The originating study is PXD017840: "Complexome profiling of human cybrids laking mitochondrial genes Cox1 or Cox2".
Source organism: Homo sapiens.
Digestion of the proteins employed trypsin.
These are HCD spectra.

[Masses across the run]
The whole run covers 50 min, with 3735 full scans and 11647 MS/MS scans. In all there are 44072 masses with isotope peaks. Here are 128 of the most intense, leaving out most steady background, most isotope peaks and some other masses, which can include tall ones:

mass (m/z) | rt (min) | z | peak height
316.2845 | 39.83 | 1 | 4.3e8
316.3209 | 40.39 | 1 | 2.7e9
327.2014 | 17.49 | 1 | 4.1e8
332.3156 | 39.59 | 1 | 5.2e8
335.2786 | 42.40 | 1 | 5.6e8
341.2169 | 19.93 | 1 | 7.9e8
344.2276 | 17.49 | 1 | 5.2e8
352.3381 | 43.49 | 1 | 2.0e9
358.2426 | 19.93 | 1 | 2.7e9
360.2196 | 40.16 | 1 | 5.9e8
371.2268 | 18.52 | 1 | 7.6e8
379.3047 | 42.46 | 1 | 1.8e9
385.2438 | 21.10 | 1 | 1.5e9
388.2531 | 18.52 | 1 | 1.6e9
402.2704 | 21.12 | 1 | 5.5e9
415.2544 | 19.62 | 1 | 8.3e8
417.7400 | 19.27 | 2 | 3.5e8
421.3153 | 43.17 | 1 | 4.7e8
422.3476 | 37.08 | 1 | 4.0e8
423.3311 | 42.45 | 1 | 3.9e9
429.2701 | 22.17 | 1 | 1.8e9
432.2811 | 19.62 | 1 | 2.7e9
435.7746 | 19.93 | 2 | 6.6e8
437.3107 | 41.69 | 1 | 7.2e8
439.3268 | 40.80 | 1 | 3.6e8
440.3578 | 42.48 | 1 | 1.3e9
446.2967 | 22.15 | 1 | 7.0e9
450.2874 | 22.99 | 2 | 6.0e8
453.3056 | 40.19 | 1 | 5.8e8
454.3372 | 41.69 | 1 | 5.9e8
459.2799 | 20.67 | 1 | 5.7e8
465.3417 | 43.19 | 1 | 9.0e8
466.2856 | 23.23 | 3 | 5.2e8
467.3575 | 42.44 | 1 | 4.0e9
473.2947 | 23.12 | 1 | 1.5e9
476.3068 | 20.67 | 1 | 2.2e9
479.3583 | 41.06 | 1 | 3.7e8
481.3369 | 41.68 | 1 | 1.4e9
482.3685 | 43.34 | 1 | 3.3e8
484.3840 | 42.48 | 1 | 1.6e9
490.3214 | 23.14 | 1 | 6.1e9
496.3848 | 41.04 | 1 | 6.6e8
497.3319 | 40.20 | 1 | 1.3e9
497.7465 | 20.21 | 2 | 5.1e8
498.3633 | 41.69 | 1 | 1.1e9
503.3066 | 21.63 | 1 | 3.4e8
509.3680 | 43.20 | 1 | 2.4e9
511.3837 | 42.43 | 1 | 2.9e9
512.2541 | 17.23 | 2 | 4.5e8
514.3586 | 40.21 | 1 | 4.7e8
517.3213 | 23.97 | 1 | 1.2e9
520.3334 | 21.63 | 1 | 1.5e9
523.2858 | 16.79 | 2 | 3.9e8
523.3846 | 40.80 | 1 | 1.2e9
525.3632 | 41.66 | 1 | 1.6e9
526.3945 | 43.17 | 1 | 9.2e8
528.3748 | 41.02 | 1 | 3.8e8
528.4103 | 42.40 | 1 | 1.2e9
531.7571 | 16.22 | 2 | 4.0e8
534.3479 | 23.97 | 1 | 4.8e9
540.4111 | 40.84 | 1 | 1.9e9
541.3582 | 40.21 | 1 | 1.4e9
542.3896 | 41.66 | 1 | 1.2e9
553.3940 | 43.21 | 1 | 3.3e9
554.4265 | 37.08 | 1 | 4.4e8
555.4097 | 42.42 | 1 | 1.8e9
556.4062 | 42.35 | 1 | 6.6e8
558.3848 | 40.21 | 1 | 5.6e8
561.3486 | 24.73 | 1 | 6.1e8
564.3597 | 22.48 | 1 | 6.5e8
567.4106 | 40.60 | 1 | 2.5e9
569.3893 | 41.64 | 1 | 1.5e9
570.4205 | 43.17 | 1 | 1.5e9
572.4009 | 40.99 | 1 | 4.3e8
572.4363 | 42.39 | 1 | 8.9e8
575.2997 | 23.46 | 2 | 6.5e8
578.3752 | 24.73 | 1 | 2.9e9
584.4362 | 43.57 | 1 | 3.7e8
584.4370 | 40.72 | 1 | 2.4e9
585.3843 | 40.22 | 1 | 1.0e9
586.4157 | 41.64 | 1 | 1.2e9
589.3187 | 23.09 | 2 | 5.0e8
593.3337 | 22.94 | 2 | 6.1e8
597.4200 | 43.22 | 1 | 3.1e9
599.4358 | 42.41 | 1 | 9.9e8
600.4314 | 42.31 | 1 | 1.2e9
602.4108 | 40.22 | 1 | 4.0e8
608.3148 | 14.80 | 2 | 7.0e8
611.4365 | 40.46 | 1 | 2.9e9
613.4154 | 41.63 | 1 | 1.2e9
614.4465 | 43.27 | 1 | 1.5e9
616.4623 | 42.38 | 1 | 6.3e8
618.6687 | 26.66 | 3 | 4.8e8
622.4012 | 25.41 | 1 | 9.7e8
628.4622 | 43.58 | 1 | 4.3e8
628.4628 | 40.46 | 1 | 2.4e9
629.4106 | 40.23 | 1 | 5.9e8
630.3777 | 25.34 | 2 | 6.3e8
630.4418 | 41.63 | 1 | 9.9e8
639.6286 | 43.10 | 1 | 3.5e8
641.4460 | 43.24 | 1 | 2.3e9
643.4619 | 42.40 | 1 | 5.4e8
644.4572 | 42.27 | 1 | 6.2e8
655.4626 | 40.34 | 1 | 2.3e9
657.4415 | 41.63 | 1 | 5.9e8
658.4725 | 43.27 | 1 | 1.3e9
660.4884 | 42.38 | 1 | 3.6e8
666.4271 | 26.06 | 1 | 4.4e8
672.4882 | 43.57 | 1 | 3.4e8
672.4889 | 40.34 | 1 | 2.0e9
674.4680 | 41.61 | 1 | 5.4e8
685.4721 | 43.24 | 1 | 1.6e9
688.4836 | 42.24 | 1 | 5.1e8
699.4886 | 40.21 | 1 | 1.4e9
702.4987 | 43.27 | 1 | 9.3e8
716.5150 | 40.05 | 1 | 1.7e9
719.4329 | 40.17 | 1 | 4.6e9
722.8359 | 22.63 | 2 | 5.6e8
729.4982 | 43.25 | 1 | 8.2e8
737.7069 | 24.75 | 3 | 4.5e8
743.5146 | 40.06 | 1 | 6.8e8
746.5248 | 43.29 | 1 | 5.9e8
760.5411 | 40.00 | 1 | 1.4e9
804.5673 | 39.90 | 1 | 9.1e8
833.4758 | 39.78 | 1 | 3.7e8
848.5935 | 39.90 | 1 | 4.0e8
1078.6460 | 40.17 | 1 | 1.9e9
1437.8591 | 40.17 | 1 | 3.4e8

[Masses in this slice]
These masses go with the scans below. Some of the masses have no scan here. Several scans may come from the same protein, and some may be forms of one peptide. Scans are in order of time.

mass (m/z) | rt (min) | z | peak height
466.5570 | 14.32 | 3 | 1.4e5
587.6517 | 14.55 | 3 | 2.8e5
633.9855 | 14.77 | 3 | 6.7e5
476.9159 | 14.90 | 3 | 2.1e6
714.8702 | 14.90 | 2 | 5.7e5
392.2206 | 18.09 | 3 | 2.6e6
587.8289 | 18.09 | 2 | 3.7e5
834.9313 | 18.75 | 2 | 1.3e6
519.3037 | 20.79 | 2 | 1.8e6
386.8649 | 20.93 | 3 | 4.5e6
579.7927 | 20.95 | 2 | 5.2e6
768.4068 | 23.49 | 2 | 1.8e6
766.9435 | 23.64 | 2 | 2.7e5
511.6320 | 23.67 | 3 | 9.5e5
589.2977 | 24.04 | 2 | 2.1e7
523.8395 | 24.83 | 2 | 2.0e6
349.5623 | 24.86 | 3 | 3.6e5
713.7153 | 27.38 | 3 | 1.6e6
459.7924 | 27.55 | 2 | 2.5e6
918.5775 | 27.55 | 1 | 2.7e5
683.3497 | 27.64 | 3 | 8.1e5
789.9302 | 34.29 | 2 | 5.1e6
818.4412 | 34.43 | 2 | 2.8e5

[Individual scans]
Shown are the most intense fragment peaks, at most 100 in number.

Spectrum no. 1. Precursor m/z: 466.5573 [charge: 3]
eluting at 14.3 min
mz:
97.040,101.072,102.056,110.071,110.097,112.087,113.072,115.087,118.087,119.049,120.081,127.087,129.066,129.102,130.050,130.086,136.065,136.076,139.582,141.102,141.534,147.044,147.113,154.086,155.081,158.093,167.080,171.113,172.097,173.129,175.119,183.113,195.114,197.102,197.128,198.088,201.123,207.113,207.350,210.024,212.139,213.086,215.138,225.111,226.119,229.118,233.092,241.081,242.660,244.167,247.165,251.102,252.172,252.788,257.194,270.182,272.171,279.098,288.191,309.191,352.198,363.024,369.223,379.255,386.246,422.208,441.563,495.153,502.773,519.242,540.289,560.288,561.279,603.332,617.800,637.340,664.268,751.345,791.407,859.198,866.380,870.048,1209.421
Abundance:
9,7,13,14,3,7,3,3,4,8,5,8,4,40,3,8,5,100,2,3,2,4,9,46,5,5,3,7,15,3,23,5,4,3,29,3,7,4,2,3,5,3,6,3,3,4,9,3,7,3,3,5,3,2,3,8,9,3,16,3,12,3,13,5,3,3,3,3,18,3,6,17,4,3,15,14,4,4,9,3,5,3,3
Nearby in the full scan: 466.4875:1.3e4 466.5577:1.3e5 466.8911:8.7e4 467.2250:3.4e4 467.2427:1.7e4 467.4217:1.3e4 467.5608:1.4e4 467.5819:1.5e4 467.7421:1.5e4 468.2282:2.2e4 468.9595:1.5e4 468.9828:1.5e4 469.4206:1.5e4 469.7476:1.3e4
Fragment annotation:
ion	m/z
immonium R-17	112.087
immonium Y	136.076
y1-17	158.093
y1	175.119
a2	251.102
y2	272.171
b2	279.098
y3-17	352.198
y3	369.223
y10(2+)	502.773
y5	540.289
y11(2+)	560.288
y12(2+)	617.800
y6	637.340
b6	664.268
y8	791.407
Potential peptides:
#1 YDDGRGPPGNPPR, very high

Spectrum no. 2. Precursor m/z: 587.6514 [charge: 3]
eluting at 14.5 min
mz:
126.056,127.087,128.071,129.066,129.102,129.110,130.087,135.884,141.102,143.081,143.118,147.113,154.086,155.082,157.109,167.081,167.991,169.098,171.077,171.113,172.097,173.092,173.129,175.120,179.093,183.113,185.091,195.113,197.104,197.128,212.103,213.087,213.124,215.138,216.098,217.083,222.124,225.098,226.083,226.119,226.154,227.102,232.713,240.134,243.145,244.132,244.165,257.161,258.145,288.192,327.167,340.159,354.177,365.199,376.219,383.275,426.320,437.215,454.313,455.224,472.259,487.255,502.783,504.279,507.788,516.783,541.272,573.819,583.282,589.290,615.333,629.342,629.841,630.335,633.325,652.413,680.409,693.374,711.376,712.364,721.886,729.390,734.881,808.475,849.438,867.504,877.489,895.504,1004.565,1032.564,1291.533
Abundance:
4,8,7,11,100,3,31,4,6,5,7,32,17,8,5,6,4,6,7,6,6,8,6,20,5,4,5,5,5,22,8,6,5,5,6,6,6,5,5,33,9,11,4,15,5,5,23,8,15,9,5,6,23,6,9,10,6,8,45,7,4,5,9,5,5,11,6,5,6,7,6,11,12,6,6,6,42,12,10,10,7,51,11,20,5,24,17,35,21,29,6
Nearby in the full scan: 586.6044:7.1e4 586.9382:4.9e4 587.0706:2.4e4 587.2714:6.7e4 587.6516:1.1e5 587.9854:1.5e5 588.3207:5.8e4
Fragment annotation:
ion	m/z
b2-17(2+)	127.087
int AG	129.066
y1-18	129.102
y1-17	130.087
int AP-28	141.102
y1	147.113
int AP	169.098
int SH-28	197.104
int AGS	216.098
int SH	225.098
int PQ	226.119
int PE	227.102
y4-17(2+)	244.132
y2-18	257.161
y2-17	258.145
int PQQ	354.177
y6(2+)	365.199
y3	376.219
b3	383.275
a4	426.320
b4	454.313
int PQQT	455.224
y4-17	487.255
y4	504.279
b10(2+)	516.783
y10(2+)	541.272
int PQQTQ	583.282
b12(2+)	629.342
b12(2+) 13C	629.841
a6	652.413
b6	680.409
b13(2+)	693.374
y6-18	711.376
y6-17	712.364
y6	729.390
b14-18(2+)	734.881
b8	808.475
a9	867.504
b9-18	877.489
b9	895.504
a10	1004.565
b10	1032.564
Potential peptides:
#1 RLLAPEAGSHPQQTQK, very high

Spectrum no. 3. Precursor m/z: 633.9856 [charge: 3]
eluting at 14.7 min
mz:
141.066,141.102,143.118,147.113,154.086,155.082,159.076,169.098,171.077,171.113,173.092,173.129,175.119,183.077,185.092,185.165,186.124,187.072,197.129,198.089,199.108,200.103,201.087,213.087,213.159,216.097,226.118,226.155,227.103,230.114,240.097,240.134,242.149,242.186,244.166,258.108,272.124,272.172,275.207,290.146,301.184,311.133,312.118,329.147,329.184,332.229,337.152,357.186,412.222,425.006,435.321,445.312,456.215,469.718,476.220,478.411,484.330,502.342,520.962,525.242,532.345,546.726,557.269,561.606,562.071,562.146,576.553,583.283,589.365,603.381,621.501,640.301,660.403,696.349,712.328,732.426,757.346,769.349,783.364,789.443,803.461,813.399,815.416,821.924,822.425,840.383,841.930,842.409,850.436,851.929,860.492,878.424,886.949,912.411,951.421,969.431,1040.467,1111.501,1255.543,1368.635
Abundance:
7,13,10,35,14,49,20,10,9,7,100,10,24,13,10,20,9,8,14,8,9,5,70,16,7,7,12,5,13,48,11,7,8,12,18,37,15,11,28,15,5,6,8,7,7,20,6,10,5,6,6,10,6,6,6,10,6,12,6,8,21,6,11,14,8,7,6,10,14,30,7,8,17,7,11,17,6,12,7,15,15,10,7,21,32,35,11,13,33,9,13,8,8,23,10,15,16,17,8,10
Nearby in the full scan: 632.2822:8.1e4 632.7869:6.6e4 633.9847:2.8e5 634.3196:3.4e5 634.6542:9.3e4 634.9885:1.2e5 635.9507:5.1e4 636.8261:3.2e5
Fragment annotation:
ion	m/z
y1	147.113
a2	173.092
b2-18	183.077
int ASG-18	198.089
b2	201.087
int ASG	216.097
b3	272.124
int EQA-18	311.133
int EQA	329.147
int ASGL	329.184
y2	332.229
int AER	357.186
y3	445.312
y4	502.342
b5	557.269
y5	589.365
y6	660.403
b7	783.364
y7	789.443
y15-17(2+)	841.930
y15(2+)	850.436
y8	860.492
b8	912.411
b9	1040.467
b10	1111.501
Potential peptides:
#1 AEAERPEEQAEASGLK[Carbamidomethyl]K, low
#2 AEAERPEEQAE[Carbamidomethyl]ASGLKK, very low
The site of the modification is ambiguous.

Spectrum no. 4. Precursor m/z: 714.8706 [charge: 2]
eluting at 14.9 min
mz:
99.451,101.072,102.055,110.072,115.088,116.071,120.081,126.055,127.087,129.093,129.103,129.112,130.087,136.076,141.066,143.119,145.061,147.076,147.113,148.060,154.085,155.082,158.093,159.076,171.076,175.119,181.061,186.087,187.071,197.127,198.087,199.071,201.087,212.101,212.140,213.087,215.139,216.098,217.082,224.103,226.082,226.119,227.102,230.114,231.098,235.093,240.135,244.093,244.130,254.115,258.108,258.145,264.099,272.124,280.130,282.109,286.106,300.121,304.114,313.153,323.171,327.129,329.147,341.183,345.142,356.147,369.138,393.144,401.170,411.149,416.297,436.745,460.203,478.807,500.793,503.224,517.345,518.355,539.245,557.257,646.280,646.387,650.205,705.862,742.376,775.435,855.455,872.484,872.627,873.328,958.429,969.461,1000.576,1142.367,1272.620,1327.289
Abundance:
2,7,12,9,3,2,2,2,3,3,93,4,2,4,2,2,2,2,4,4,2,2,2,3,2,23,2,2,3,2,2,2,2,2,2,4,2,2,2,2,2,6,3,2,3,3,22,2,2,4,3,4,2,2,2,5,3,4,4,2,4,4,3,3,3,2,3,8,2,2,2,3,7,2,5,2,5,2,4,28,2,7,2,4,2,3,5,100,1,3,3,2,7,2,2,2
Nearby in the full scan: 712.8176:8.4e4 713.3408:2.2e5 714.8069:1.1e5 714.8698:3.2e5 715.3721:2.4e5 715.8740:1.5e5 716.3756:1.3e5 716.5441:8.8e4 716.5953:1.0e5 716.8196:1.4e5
Fragment annotation:
ion	m/z
immonium Q	101.072
immonium E	102.055
immonium R	129.112
y1-17	158.093
a2	171.076
y1	175.119
b2-18	181.061
b2	199.071
a3	272.124
b3-18	282.109
b3	300.121
int PEE	356.147
b4-18	411.149
y3	416.297
y7(2+)	436.745
y8(2+)	500.793
y4	517.345
b5-18	539.245
b5	557.257
y5	646.387
p-18(2+)	705.862
y6	775.435
y7-17	855.455
y7	872.484
y8	1000.576
Potential peptides:
#1 [Gln->pyro-Glu]-QSTEKPEETLKR, very high

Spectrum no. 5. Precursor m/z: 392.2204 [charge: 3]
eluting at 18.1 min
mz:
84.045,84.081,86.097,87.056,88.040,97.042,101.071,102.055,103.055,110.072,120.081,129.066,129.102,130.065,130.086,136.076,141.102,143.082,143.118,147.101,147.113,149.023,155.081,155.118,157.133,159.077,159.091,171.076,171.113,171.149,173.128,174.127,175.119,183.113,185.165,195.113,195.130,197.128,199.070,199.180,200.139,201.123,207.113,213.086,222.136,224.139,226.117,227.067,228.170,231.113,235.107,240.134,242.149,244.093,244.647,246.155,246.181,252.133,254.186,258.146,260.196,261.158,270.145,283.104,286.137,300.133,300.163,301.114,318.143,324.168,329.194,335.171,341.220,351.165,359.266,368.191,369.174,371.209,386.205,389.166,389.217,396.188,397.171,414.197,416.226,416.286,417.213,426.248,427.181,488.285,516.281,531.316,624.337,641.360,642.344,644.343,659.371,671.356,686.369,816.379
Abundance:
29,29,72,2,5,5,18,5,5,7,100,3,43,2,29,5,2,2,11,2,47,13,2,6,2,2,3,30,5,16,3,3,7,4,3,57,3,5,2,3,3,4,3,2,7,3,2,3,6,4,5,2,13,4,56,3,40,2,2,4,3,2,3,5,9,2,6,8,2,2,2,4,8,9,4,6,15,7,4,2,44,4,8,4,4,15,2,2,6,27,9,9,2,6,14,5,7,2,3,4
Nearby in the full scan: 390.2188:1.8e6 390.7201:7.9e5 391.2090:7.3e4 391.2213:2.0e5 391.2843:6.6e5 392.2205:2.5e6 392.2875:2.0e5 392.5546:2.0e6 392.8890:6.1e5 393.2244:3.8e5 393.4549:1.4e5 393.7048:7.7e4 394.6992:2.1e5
Fragment annotation:
ion	m/z
immonium Q-17	84.045
immonium K-17	84.081
immonium L/I	86.097
immonium Q	101.071
y1-18	129.102
y1-17	130.086
immonium Y	136.076
y1	147.113
y2-18	228.170
y2	246.181
a3	335.171
y3	359.266
y8(2+)	488.285
y4	531.316
b6	644.343
b7	816.379
Potential peptides:
#1 AQYPIAD[Carbamidomethyl]LVK, high

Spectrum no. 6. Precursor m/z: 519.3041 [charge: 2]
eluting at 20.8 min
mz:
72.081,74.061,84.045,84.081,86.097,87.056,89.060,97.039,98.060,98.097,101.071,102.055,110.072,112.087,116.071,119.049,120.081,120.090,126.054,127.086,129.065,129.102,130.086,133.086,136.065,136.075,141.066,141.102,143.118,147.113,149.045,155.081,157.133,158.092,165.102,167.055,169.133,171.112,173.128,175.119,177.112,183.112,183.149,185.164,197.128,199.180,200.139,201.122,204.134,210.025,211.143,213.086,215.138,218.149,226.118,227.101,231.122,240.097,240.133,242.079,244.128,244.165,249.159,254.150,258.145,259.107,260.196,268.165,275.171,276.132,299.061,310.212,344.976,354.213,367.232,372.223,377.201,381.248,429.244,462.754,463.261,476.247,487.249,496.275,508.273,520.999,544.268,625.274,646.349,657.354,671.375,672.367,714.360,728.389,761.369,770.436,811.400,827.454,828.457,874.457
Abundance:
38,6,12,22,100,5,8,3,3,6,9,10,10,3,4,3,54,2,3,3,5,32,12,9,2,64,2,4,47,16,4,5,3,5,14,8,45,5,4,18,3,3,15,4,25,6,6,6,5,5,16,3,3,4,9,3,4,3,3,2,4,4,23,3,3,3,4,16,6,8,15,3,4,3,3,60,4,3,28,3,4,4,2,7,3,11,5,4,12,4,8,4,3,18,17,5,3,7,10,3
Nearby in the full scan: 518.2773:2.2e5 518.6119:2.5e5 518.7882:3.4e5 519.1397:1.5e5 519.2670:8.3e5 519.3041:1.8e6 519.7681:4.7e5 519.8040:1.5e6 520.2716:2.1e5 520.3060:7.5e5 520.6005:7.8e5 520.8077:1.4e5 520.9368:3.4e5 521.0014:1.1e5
Fragment annotation:
ion	m/z
immonium V	72.081
immonium K-17	84.081
immonium L/I	86.097
y1-18	129.102
y1-17	130.086
y1	147.113
a2	183.149
y2-18	200.139
y2-17	201.122
b2	211.143
y2	218.149
int PGA	226.118
y3-17	258.145
int PVA	268.165
y3	275.171
b3	310.212
y4-18	354.213
y4	372.223
b4	381.248
y9(2+)	462.754
y5	544.268
y6	657.354
y7	728.389
y8	827.454
Potential peptides:
#1 LPVALD[Carbamidomethyl]PGAK, moderate

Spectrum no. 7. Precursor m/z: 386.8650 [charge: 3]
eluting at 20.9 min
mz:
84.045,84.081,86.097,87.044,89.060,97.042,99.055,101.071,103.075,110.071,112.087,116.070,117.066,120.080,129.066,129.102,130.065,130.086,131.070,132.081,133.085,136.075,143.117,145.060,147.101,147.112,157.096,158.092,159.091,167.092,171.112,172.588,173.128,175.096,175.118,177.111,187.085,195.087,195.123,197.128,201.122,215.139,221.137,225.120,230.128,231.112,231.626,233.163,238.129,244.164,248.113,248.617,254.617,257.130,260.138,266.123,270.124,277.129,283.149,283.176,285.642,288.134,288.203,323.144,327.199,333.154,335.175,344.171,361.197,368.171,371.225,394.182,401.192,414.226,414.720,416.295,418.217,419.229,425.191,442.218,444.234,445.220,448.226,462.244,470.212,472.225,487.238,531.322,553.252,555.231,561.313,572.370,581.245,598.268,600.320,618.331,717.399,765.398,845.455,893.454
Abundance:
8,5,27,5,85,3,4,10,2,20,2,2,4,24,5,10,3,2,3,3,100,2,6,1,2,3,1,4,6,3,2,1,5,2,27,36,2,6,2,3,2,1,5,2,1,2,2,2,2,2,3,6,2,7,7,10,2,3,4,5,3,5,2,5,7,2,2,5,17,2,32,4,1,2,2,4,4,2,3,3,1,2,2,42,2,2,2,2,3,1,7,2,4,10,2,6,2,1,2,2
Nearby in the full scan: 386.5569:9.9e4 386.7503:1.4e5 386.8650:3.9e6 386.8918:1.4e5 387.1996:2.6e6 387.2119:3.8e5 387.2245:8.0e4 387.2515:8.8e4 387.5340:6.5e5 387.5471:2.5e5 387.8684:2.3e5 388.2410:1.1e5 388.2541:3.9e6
Fragment annotation:
ion	m/z
immonium Q-17	84.045
a2	101.071
immonium H	110.071
immonium R-17	112.087
immonium F	120.080
b2	129.066
y1-17	158.092
immonium W	159.091
y2-17(2+)	172.588
y1	175.118
y3(2+)	231.626
a3	238.129
b3-18	248.113
b3	266.123
int GHQ	323.144
int QFG	333.154
y2-17	344.171
y2	361.197
b4	394.182
y3-18	444.234
y3-17	445.220
y3	462.244
int GHQF	470.212
y4	561.313
b6-17	581.245
b6	598.268
y5-18	600.320
y5	618.331
y6	765.398
y7	893.454
Potential peptides:
#1 AGHQFGVTWR, very high

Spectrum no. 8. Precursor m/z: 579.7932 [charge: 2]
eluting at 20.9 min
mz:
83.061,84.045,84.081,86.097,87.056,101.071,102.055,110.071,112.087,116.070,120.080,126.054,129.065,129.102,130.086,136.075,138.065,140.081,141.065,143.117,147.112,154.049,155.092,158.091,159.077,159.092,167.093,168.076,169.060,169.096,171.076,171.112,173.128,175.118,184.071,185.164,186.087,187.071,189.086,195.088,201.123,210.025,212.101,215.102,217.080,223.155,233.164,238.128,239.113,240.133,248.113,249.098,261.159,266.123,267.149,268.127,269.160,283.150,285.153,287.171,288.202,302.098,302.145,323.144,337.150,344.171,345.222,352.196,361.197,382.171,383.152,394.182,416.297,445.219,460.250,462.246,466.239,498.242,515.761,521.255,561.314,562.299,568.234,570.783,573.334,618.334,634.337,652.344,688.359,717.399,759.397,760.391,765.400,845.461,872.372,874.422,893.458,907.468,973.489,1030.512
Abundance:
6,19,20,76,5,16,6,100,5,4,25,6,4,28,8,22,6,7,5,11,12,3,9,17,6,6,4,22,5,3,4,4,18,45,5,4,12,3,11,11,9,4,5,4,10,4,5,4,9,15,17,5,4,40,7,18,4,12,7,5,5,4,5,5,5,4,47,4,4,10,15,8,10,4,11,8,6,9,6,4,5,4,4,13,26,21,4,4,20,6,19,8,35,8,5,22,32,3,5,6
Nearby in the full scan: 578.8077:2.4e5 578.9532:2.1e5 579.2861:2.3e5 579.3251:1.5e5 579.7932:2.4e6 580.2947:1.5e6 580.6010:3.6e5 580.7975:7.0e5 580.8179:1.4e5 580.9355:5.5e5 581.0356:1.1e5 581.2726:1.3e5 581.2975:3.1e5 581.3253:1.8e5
The same neutral mass as scan 7, at another charge and at about the same time. The peaks in common include scan 7's b4, y1, y2, y3, y4, y5, y6 and y7.
Fragment annotation:
ion	m/z
immonium Q-17	84.045
a2	101.071
immonium H	110.071
immonium R-17	112.087
immonium F	120.080
b2	129.065
y1-17	158.091
immonium W	159.092
y1	175.118
a3	238.128
b3-18	248.113
b3	266.123
int GHQ	323.144
y2-17	344.171
y2	361.197
b4	394.182
y3-17	445.219
y3	462.246
y8(2+)	515.761
y4	561.314
p-18(2+)	570.783
y5	618.334
y6	765.400
y7	893.458
y8	1030.512
Potential peptides:
#1 AGHQFGVTWR, very high

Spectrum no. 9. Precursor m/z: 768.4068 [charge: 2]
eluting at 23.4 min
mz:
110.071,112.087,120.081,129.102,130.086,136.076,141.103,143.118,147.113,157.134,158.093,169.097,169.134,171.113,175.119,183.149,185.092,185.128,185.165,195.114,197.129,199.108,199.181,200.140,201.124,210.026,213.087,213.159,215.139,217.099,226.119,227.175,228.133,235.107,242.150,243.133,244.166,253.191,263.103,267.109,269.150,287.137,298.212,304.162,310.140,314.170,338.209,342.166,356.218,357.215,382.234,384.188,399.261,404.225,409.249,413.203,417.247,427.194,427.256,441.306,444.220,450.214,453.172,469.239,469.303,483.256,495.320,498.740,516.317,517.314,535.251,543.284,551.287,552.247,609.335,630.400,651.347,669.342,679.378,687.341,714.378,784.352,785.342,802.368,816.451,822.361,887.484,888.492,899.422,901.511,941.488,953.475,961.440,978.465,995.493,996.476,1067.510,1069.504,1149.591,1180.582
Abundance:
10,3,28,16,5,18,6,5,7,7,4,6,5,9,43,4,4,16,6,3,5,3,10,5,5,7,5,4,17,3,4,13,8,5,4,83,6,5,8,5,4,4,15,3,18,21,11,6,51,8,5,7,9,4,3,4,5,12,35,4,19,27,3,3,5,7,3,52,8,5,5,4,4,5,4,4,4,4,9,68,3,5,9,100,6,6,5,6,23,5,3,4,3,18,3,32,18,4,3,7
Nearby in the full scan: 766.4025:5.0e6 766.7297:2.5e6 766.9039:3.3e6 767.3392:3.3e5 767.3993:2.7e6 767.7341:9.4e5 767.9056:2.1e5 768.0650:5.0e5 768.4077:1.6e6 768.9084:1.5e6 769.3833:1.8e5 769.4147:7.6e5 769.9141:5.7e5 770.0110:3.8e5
Fragment annotation:
ion	m/z
immonium R-17	112.087
int AP-28	141.103
int LA-28	157.134
y1-17	158.093
int AP	169.097
int VP-28	169.134
y1	175.119
int PN[Deamidated]-28	185.092
int LA	185.128
int PP	195.114
int VP	197.129
int IL-28	199.181
int PN[Deamidated]	213.087
a2	215.139
int IL	227.175
b2	243.133
int ILA	298.212
int PPN[Deamidated]	310.140
b3-18	338.209
b3	356.218
y4-17	427.194
int EILA	427.256
a4	441.306
y4	444.220
y9(2+)	450.214
b4	469.303
y10(2+)	498.740
y5	543.284
y7	687.341
y8-18	784.352
y8-17	785.342
y8	802.368
y9	899.422
y10-18	978.465
y10	996.476
y11	1067.510
Potential peptides:
#1 IEILAPPN[Deamidated]GSVPGDR, very high

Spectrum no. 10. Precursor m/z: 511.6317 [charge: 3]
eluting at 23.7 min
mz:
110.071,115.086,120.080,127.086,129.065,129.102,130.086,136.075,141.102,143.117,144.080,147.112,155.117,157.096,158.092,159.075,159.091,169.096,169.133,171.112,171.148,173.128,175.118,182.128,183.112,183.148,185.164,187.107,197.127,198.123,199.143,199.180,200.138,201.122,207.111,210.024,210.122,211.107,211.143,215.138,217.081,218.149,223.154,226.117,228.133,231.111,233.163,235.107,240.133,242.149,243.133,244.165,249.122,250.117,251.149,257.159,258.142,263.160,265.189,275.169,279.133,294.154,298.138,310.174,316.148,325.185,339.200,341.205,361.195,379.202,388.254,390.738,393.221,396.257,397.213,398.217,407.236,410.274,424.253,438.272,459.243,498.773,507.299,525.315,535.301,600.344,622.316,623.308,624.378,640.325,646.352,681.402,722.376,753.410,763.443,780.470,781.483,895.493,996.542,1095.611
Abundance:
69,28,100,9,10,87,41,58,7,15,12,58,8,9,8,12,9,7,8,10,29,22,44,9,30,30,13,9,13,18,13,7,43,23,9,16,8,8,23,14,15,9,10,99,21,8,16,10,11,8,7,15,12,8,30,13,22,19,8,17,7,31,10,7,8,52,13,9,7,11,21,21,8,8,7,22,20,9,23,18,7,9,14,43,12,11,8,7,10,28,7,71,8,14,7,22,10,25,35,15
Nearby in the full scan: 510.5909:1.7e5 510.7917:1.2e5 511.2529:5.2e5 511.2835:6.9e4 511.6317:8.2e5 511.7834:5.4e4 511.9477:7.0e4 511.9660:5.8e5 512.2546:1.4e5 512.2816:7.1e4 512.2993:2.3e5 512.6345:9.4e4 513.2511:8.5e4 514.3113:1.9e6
Fragment annotation:
ion	m/z
immonium H	110.071
y1-18	129.102
y1-17	130.086
y1	147.112
a2	183.148
b2	211.143
y2-18	257.159
y2-17	258.142
y4(2+)	263.160
y2	275.169
int GVH	294.154
int VTD-18	298.138
int VTD	316.148
int PQV	325.185
b3	339.200
y6(2+)	341.205
y3	388.254
y7(2+)	390.738
int VGVH	393.221
int GVHL	407.236
a4	410.274
int PQVV	424.253
b4	438.272
y9(2+)	498.773
y4-18	507.299
y4	525.315
y5	624.378
int PQVVTD	640.325
y6	681.402
b7	753.410
y7-17	763.443
y7	780.470
y8	895.493
y9	996.542
y10	1095.611
Potential peptides:
#1 LPQVVTDVGVHLQK, very high

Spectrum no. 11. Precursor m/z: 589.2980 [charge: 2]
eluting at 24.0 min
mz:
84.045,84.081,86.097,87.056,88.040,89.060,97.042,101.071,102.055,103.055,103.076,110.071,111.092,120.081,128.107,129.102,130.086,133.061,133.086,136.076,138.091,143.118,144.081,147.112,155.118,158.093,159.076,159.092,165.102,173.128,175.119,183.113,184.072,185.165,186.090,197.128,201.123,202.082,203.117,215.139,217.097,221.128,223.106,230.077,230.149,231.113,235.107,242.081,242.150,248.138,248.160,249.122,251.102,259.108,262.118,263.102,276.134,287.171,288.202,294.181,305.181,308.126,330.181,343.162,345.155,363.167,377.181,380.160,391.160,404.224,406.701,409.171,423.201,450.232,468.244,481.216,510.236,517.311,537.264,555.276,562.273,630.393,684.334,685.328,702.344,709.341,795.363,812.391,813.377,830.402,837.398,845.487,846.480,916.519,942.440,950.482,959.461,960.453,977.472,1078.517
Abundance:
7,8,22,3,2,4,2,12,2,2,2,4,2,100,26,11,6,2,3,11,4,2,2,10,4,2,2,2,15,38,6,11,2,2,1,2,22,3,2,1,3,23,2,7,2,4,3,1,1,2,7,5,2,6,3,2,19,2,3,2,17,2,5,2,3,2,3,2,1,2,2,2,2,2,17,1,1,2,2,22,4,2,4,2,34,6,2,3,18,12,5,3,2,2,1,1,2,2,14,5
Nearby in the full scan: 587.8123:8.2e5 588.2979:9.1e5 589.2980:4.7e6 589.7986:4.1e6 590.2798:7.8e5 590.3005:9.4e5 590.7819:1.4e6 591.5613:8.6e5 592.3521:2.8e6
Fragment annotation:
ion	m/z
immonium Q-17	84.045
immonium K-17	84.081
immonium Q	101.071
immonium F	120.081
y1-18	129.102
y1-17	130.086
immonium Y	136.076
y1	147.112
int GT	159.076
a2	173.128
b2-18	183.113
b2	201.123
int FS-18	217.097
int TF-28	221.128
int SY-28	223.106
y2-18	230.149
int TF-18	231.113
int FS	235.107
int FQ-28	248.138
y2	248.160
int TF	249.122
int SY	251.102
int FQ	276.134
y3-18	287.171
y3	305.181
int SYG	308.126
b3-18	330.181
y6-17(2+)	343.162
int QFS-18	345.155
int QFS	363.167
int TFQ	377.181
y7-18(2+)	406.701
int SYGT	409.171
int FQF	423.201
y4-18	450.232
y4	468.244
int FQFS	510.236
y5-18	537.264
y5	555.276
y6-18	684.334
y6	702.344
y7-18	812.391
y7-17	813.377
y7	830.402
y8-18	959.461
y8	977.472
y9	1078.517
Potential peptides:
#1 VTFQFSYGTK, very high
Likely co-fragmented peptide: FNASQLITQR (2+), giving y1 175.119, b2 262.118, y3 404.224, y4 517.311, y5 630.393, y7 845.487, y8 916.519

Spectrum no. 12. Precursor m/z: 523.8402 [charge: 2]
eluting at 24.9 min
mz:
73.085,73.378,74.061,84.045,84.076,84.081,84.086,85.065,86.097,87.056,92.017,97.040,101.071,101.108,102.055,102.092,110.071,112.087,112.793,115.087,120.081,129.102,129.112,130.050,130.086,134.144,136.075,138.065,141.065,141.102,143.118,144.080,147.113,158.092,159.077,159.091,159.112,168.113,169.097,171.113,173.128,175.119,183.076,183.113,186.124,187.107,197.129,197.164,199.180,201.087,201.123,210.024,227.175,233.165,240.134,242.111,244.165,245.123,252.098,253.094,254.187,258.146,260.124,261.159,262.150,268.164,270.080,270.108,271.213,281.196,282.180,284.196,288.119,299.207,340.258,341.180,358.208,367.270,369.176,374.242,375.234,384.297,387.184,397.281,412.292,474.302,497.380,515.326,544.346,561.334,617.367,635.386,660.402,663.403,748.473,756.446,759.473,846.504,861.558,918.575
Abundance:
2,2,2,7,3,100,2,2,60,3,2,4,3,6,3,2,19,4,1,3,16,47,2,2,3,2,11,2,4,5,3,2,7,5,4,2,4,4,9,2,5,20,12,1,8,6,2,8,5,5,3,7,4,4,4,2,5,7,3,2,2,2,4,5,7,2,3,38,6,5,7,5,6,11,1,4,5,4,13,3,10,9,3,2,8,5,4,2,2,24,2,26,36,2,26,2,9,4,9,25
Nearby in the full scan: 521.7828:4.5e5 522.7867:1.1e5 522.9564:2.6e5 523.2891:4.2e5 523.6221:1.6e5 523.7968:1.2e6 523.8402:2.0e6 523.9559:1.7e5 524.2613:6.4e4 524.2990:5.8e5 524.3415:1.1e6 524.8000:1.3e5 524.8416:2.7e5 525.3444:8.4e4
Fragment annotation:
ion	m/z
immonium K-17	84.081
immonium L/I	86.097
a1	101.108
immonium R-17	112.087
immonium F	120.081
immonium R	129.112
y1-17	158.092
b2-18	168.113
b2-17	169.097
y1	175.119
b2	186.124
y2-17	245.123
b5-18(2+)	254.187
y2	262.150
a3	271.213
b3-18	281.196
b3-17	282.180
int GII	284.196
b3	299.207
int IIL	340.258
y3-17	358.208
int ILF	374.242
y3	375.234
a4	384.297
int GIIL	397.281
b4	412.292
p-17(2+)	515.326
y5	635.386
y6	748.473
y7	861.558
y8	918.575
Potential peptides:
#1 KGIILFISR, very high

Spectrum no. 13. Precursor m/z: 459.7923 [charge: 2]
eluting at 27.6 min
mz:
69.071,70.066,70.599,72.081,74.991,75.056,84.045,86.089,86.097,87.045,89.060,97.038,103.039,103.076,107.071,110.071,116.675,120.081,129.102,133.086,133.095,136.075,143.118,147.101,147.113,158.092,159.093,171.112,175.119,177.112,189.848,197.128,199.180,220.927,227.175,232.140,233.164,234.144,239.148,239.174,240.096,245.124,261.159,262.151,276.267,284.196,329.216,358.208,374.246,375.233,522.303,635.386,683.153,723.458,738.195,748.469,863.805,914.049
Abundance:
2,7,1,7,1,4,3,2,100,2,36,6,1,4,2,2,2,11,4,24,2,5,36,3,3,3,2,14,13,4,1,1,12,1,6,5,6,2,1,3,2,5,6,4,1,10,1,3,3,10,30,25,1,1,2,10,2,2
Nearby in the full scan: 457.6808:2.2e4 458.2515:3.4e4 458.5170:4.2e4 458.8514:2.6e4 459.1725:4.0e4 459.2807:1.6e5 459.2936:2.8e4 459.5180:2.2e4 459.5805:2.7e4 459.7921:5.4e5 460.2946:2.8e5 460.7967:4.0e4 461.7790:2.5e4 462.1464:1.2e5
Relative to scan 12, the neutral mass is about 128.10 Da lighter. Recurring here: that scan's y1, y2, y3, y5 and y6. Moved by the same mass: scan 12's b3 to 171.112 (b2 here), b4 to 284.196 (b3 here).
Fragment annotation:
ion	m/z
immonium L/I	86.097
immonium F	120.081
a2	143.118
y1-17	158.092
b2	171.112
y1	175.119
int II-28	199.180
int II	227.175
int LF-28	233.164
y2-17	245.124
int LF	261.159
y2	262.151
b3	284.196
y3-17	358.208
int ILF	374.246
y3	375.233
y4	522.303
y5	635.386
y6	748.469
Potential peptides:
#1 GIILFISR, very high

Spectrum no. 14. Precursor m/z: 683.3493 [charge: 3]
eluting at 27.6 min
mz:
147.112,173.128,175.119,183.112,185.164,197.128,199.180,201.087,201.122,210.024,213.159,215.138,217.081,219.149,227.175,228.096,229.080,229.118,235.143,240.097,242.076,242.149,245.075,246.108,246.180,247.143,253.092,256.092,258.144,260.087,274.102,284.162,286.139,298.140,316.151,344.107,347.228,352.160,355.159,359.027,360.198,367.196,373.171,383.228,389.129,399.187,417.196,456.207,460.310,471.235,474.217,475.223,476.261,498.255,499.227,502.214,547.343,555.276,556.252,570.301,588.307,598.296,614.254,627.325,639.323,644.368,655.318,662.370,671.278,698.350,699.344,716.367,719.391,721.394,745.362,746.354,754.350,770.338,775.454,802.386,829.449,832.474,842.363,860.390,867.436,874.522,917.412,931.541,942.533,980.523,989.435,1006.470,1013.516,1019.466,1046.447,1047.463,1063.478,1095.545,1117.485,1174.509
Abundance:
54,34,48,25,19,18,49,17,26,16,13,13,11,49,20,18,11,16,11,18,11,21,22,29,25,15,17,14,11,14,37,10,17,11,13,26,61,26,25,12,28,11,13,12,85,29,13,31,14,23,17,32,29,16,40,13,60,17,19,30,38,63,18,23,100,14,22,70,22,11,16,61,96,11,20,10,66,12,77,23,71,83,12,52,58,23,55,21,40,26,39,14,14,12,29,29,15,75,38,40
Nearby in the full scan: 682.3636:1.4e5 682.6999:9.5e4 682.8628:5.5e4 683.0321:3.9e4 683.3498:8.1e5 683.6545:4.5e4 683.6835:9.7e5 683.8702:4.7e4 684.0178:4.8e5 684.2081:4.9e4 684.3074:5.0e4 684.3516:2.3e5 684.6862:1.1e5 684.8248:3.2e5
Fragment annotation:
ion	m/z
y1	147.112
a2	219.149
y2	246.180
b2	247.143
y3	347.228
int VDH	352.160
int ID[Carbamidomethyl]S-18	355.159
y6(2+)	360.198
int ID[Carbamidomethyl]S	373.171
y4	460.310
a4	471.235
int D[Carbamidomethyl]SLT	474.217
b4	499.227
y5	547.343
a5	570.301
b5	598.296
y6	719.391
b6	745.362
y7	832.474
b7	860.390
y8	931.541
b8	989.435
b9	1117.485
Potential peptides:
#1 FVDHVFDEQVID[Carbamidomethyl]SLTVK, very low
#2 FVDHVFD[Carbamidomethyl]EQVIDSLTVK, very low
#3 FVDHVFDE[Carbamidomethyl]QVIDSLTVK, very low
#4 FVDH[Carbamidomethyl]VFDEQVIDSLTVK, very low
The site of the modification is ambiguous.

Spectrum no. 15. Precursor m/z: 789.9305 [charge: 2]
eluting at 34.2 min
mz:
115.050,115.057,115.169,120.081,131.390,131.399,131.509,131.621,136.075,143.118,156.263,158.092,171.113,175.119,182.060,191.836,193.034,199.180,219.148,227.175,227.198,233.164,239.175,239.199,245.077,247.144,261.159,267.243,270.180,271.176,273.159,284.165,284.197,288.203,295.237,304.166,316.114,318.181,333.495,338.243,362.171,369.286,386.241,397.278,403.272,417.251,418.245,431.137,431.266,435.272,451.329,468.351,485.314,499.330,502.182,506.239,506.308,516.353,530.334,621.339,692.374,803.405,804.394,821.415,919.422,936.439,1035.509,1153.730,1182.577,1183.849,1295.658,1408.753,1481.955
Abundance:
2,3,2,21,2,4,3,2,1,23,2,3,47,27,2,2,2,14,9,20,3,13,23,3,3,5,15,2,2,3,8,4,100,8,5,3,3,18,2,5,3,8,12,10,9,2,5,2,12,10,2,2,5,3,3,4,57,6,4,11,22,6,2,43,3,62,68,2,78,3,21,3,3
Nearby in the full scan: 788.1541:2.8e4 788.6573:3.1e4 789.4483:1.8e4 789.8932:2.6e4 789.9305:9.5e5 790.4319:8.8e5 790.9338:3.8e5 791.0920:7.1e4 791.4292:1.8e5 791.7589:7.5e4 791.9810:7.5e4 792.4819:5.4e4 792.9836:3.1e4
Fragment annotation:
ion	m/z
immonium F	120.081
a2	143.118
y1-17	158.092
b2	171.113
y1	175.119
int LL-28	199.180
int FV-28	219.148
int LL	227.175
int LF-28	233.164
int DE	245.077
int FV	247.144
int LF	261.159
y2-17	271.176
b3	284.197
y2	288.203
int DEA	316.114
int FVD	362.171
a4	369.286
b4	397.278
y3-17	418.245
int DEAD	431.137
y3	435.272
y4	506.308
y5	621.339
y6	692.374
y7-18	803.405
y7-17	804.394
y7	821.415
y8-17	919.422
y8	936.439
y9	1035.509
y10	1182.577
y11	1295.658
y12	1408.753
Potential peptides:
#1 GLLLFVDEADAFLR, very high

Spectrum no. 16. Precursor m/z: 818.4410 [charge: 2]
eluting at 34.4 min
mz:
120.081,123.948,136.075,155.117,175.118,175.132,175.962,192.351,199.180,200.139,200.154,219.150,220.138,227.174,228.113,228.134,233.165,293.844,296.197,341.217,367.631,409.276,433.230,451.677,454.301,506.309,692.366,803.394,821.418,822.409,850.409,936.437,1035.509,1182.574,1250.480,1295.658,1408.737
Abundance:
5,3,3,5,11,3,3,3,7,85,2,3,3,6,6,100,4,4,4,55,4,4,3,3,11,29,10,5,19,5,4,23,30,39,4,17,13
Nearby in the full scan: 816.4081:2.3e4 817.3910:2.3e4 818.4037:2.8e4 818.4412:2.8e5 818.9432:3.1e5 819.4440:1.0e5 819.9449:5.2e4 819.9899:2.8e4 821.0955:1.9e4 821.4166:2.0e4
Against scan 15, the neutral mass is about 57.02 Da heavier. Recurring here: that scan's y4, y6, y7, y8, y9, y10, y11 and y12. Shifted by that mass: scan 15's b2 to 228.134, b3 to 341.217, b4 to 454.301.
Fragment annotation:
ion	m/z
immonium F	120.081
y1	175.118
int LL-28	199.180
a2	200.139
int LL	227.174
b2	228.134
b3	341.217
b4	454.301
y4	506.309
y6	692.366
y7-18	803.394
y7	821.418
y8	936.437
y9	1035.509
y10	1182.574
y11	1295.658
y12	1408.737
Potential peptides:
#1 [Carbamidomethyl]-GLLLFVDEADAFLR, moderate

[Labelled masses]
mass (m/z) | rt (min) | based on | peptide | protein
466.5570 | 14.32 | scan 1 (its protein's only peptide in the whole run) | YDDGRGPPGNPPR | SELENOK (rests on one peptide)
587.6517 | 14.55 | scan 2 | RLLAPEAGSHPQQTQK | TOR1AIP2
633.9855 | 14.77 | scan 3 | AEAERPEEQAEASGLK[Carbamidomethyl]K (only a guess) | AKAP12, if the peptide is right
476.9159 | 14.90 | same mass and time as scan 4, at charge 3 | [Gln->pyro-Glu]-QSTEKPEETLKR | AKAP12
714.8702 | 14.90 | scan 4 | [Gln->pyro-Glu]-QSTEKPEETLKR | AKAP12
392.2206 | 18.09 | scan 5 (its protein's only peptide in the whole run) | AQYPIAD[Carbamidomethyl]LVK | NNT (rests on one peptide)
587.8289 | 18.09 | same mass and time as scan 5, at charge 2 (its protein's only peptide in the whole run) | AQYPIAD[Carbamidomethyl]LVK | NNT (rests on one peptide)
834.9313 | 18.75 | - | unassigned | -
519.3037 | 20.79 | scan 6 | LPVALD[Carbamidomethyl]PGAK (uncertain) | RPN1, if the peptide is right
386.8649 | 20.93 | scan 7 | AGHQFGVTWR | PTCD3
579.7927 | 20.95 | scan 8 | AGHQFGVTWR | PTCD3
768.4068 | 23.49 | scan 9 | IEILAPPN[Deamidated]GSVPGDR | AIMP1
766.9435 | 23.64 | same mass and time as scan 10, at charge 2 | LPQVVTDVGVHLQK | LRRC8A
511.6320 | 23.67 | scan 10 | LPQVVTDVGVHLQK | LRRC8A
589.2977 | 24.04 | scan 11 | VTFQFSYGTK | SAMM50
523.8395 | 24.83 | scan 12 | KGIILFISR | MRPS2
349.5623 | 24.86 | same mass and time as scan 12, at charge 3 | KGIILFISR | MRPS2
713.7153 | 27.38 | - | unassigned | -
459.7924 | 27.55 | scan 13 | GIILFISR | MRPS2
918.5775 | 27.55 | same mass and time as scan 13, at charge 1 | GIILFISR | MRPS2
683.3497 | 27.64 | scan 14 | FVDHVFDEQVID[Carbamidomethyl]SLTVK (only a guess) | RPN1, if the peptide is right
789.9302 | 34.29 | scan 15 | GLLLFVDEADAFLR | ATAD3A (or a close relative)
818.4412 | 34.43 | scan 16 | [Carbamidomethyl]-GLLLFVDEADAFLR (uncertain) | ATAD3A (or a close relative), if the peptide is right

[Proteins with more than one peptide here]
- Scans 12 and 13: 2 peptides of Small ribosomal subunit protein uS2m (MRPS2, Q9Y399). These scans cover residues 139-147 of its 296 residues.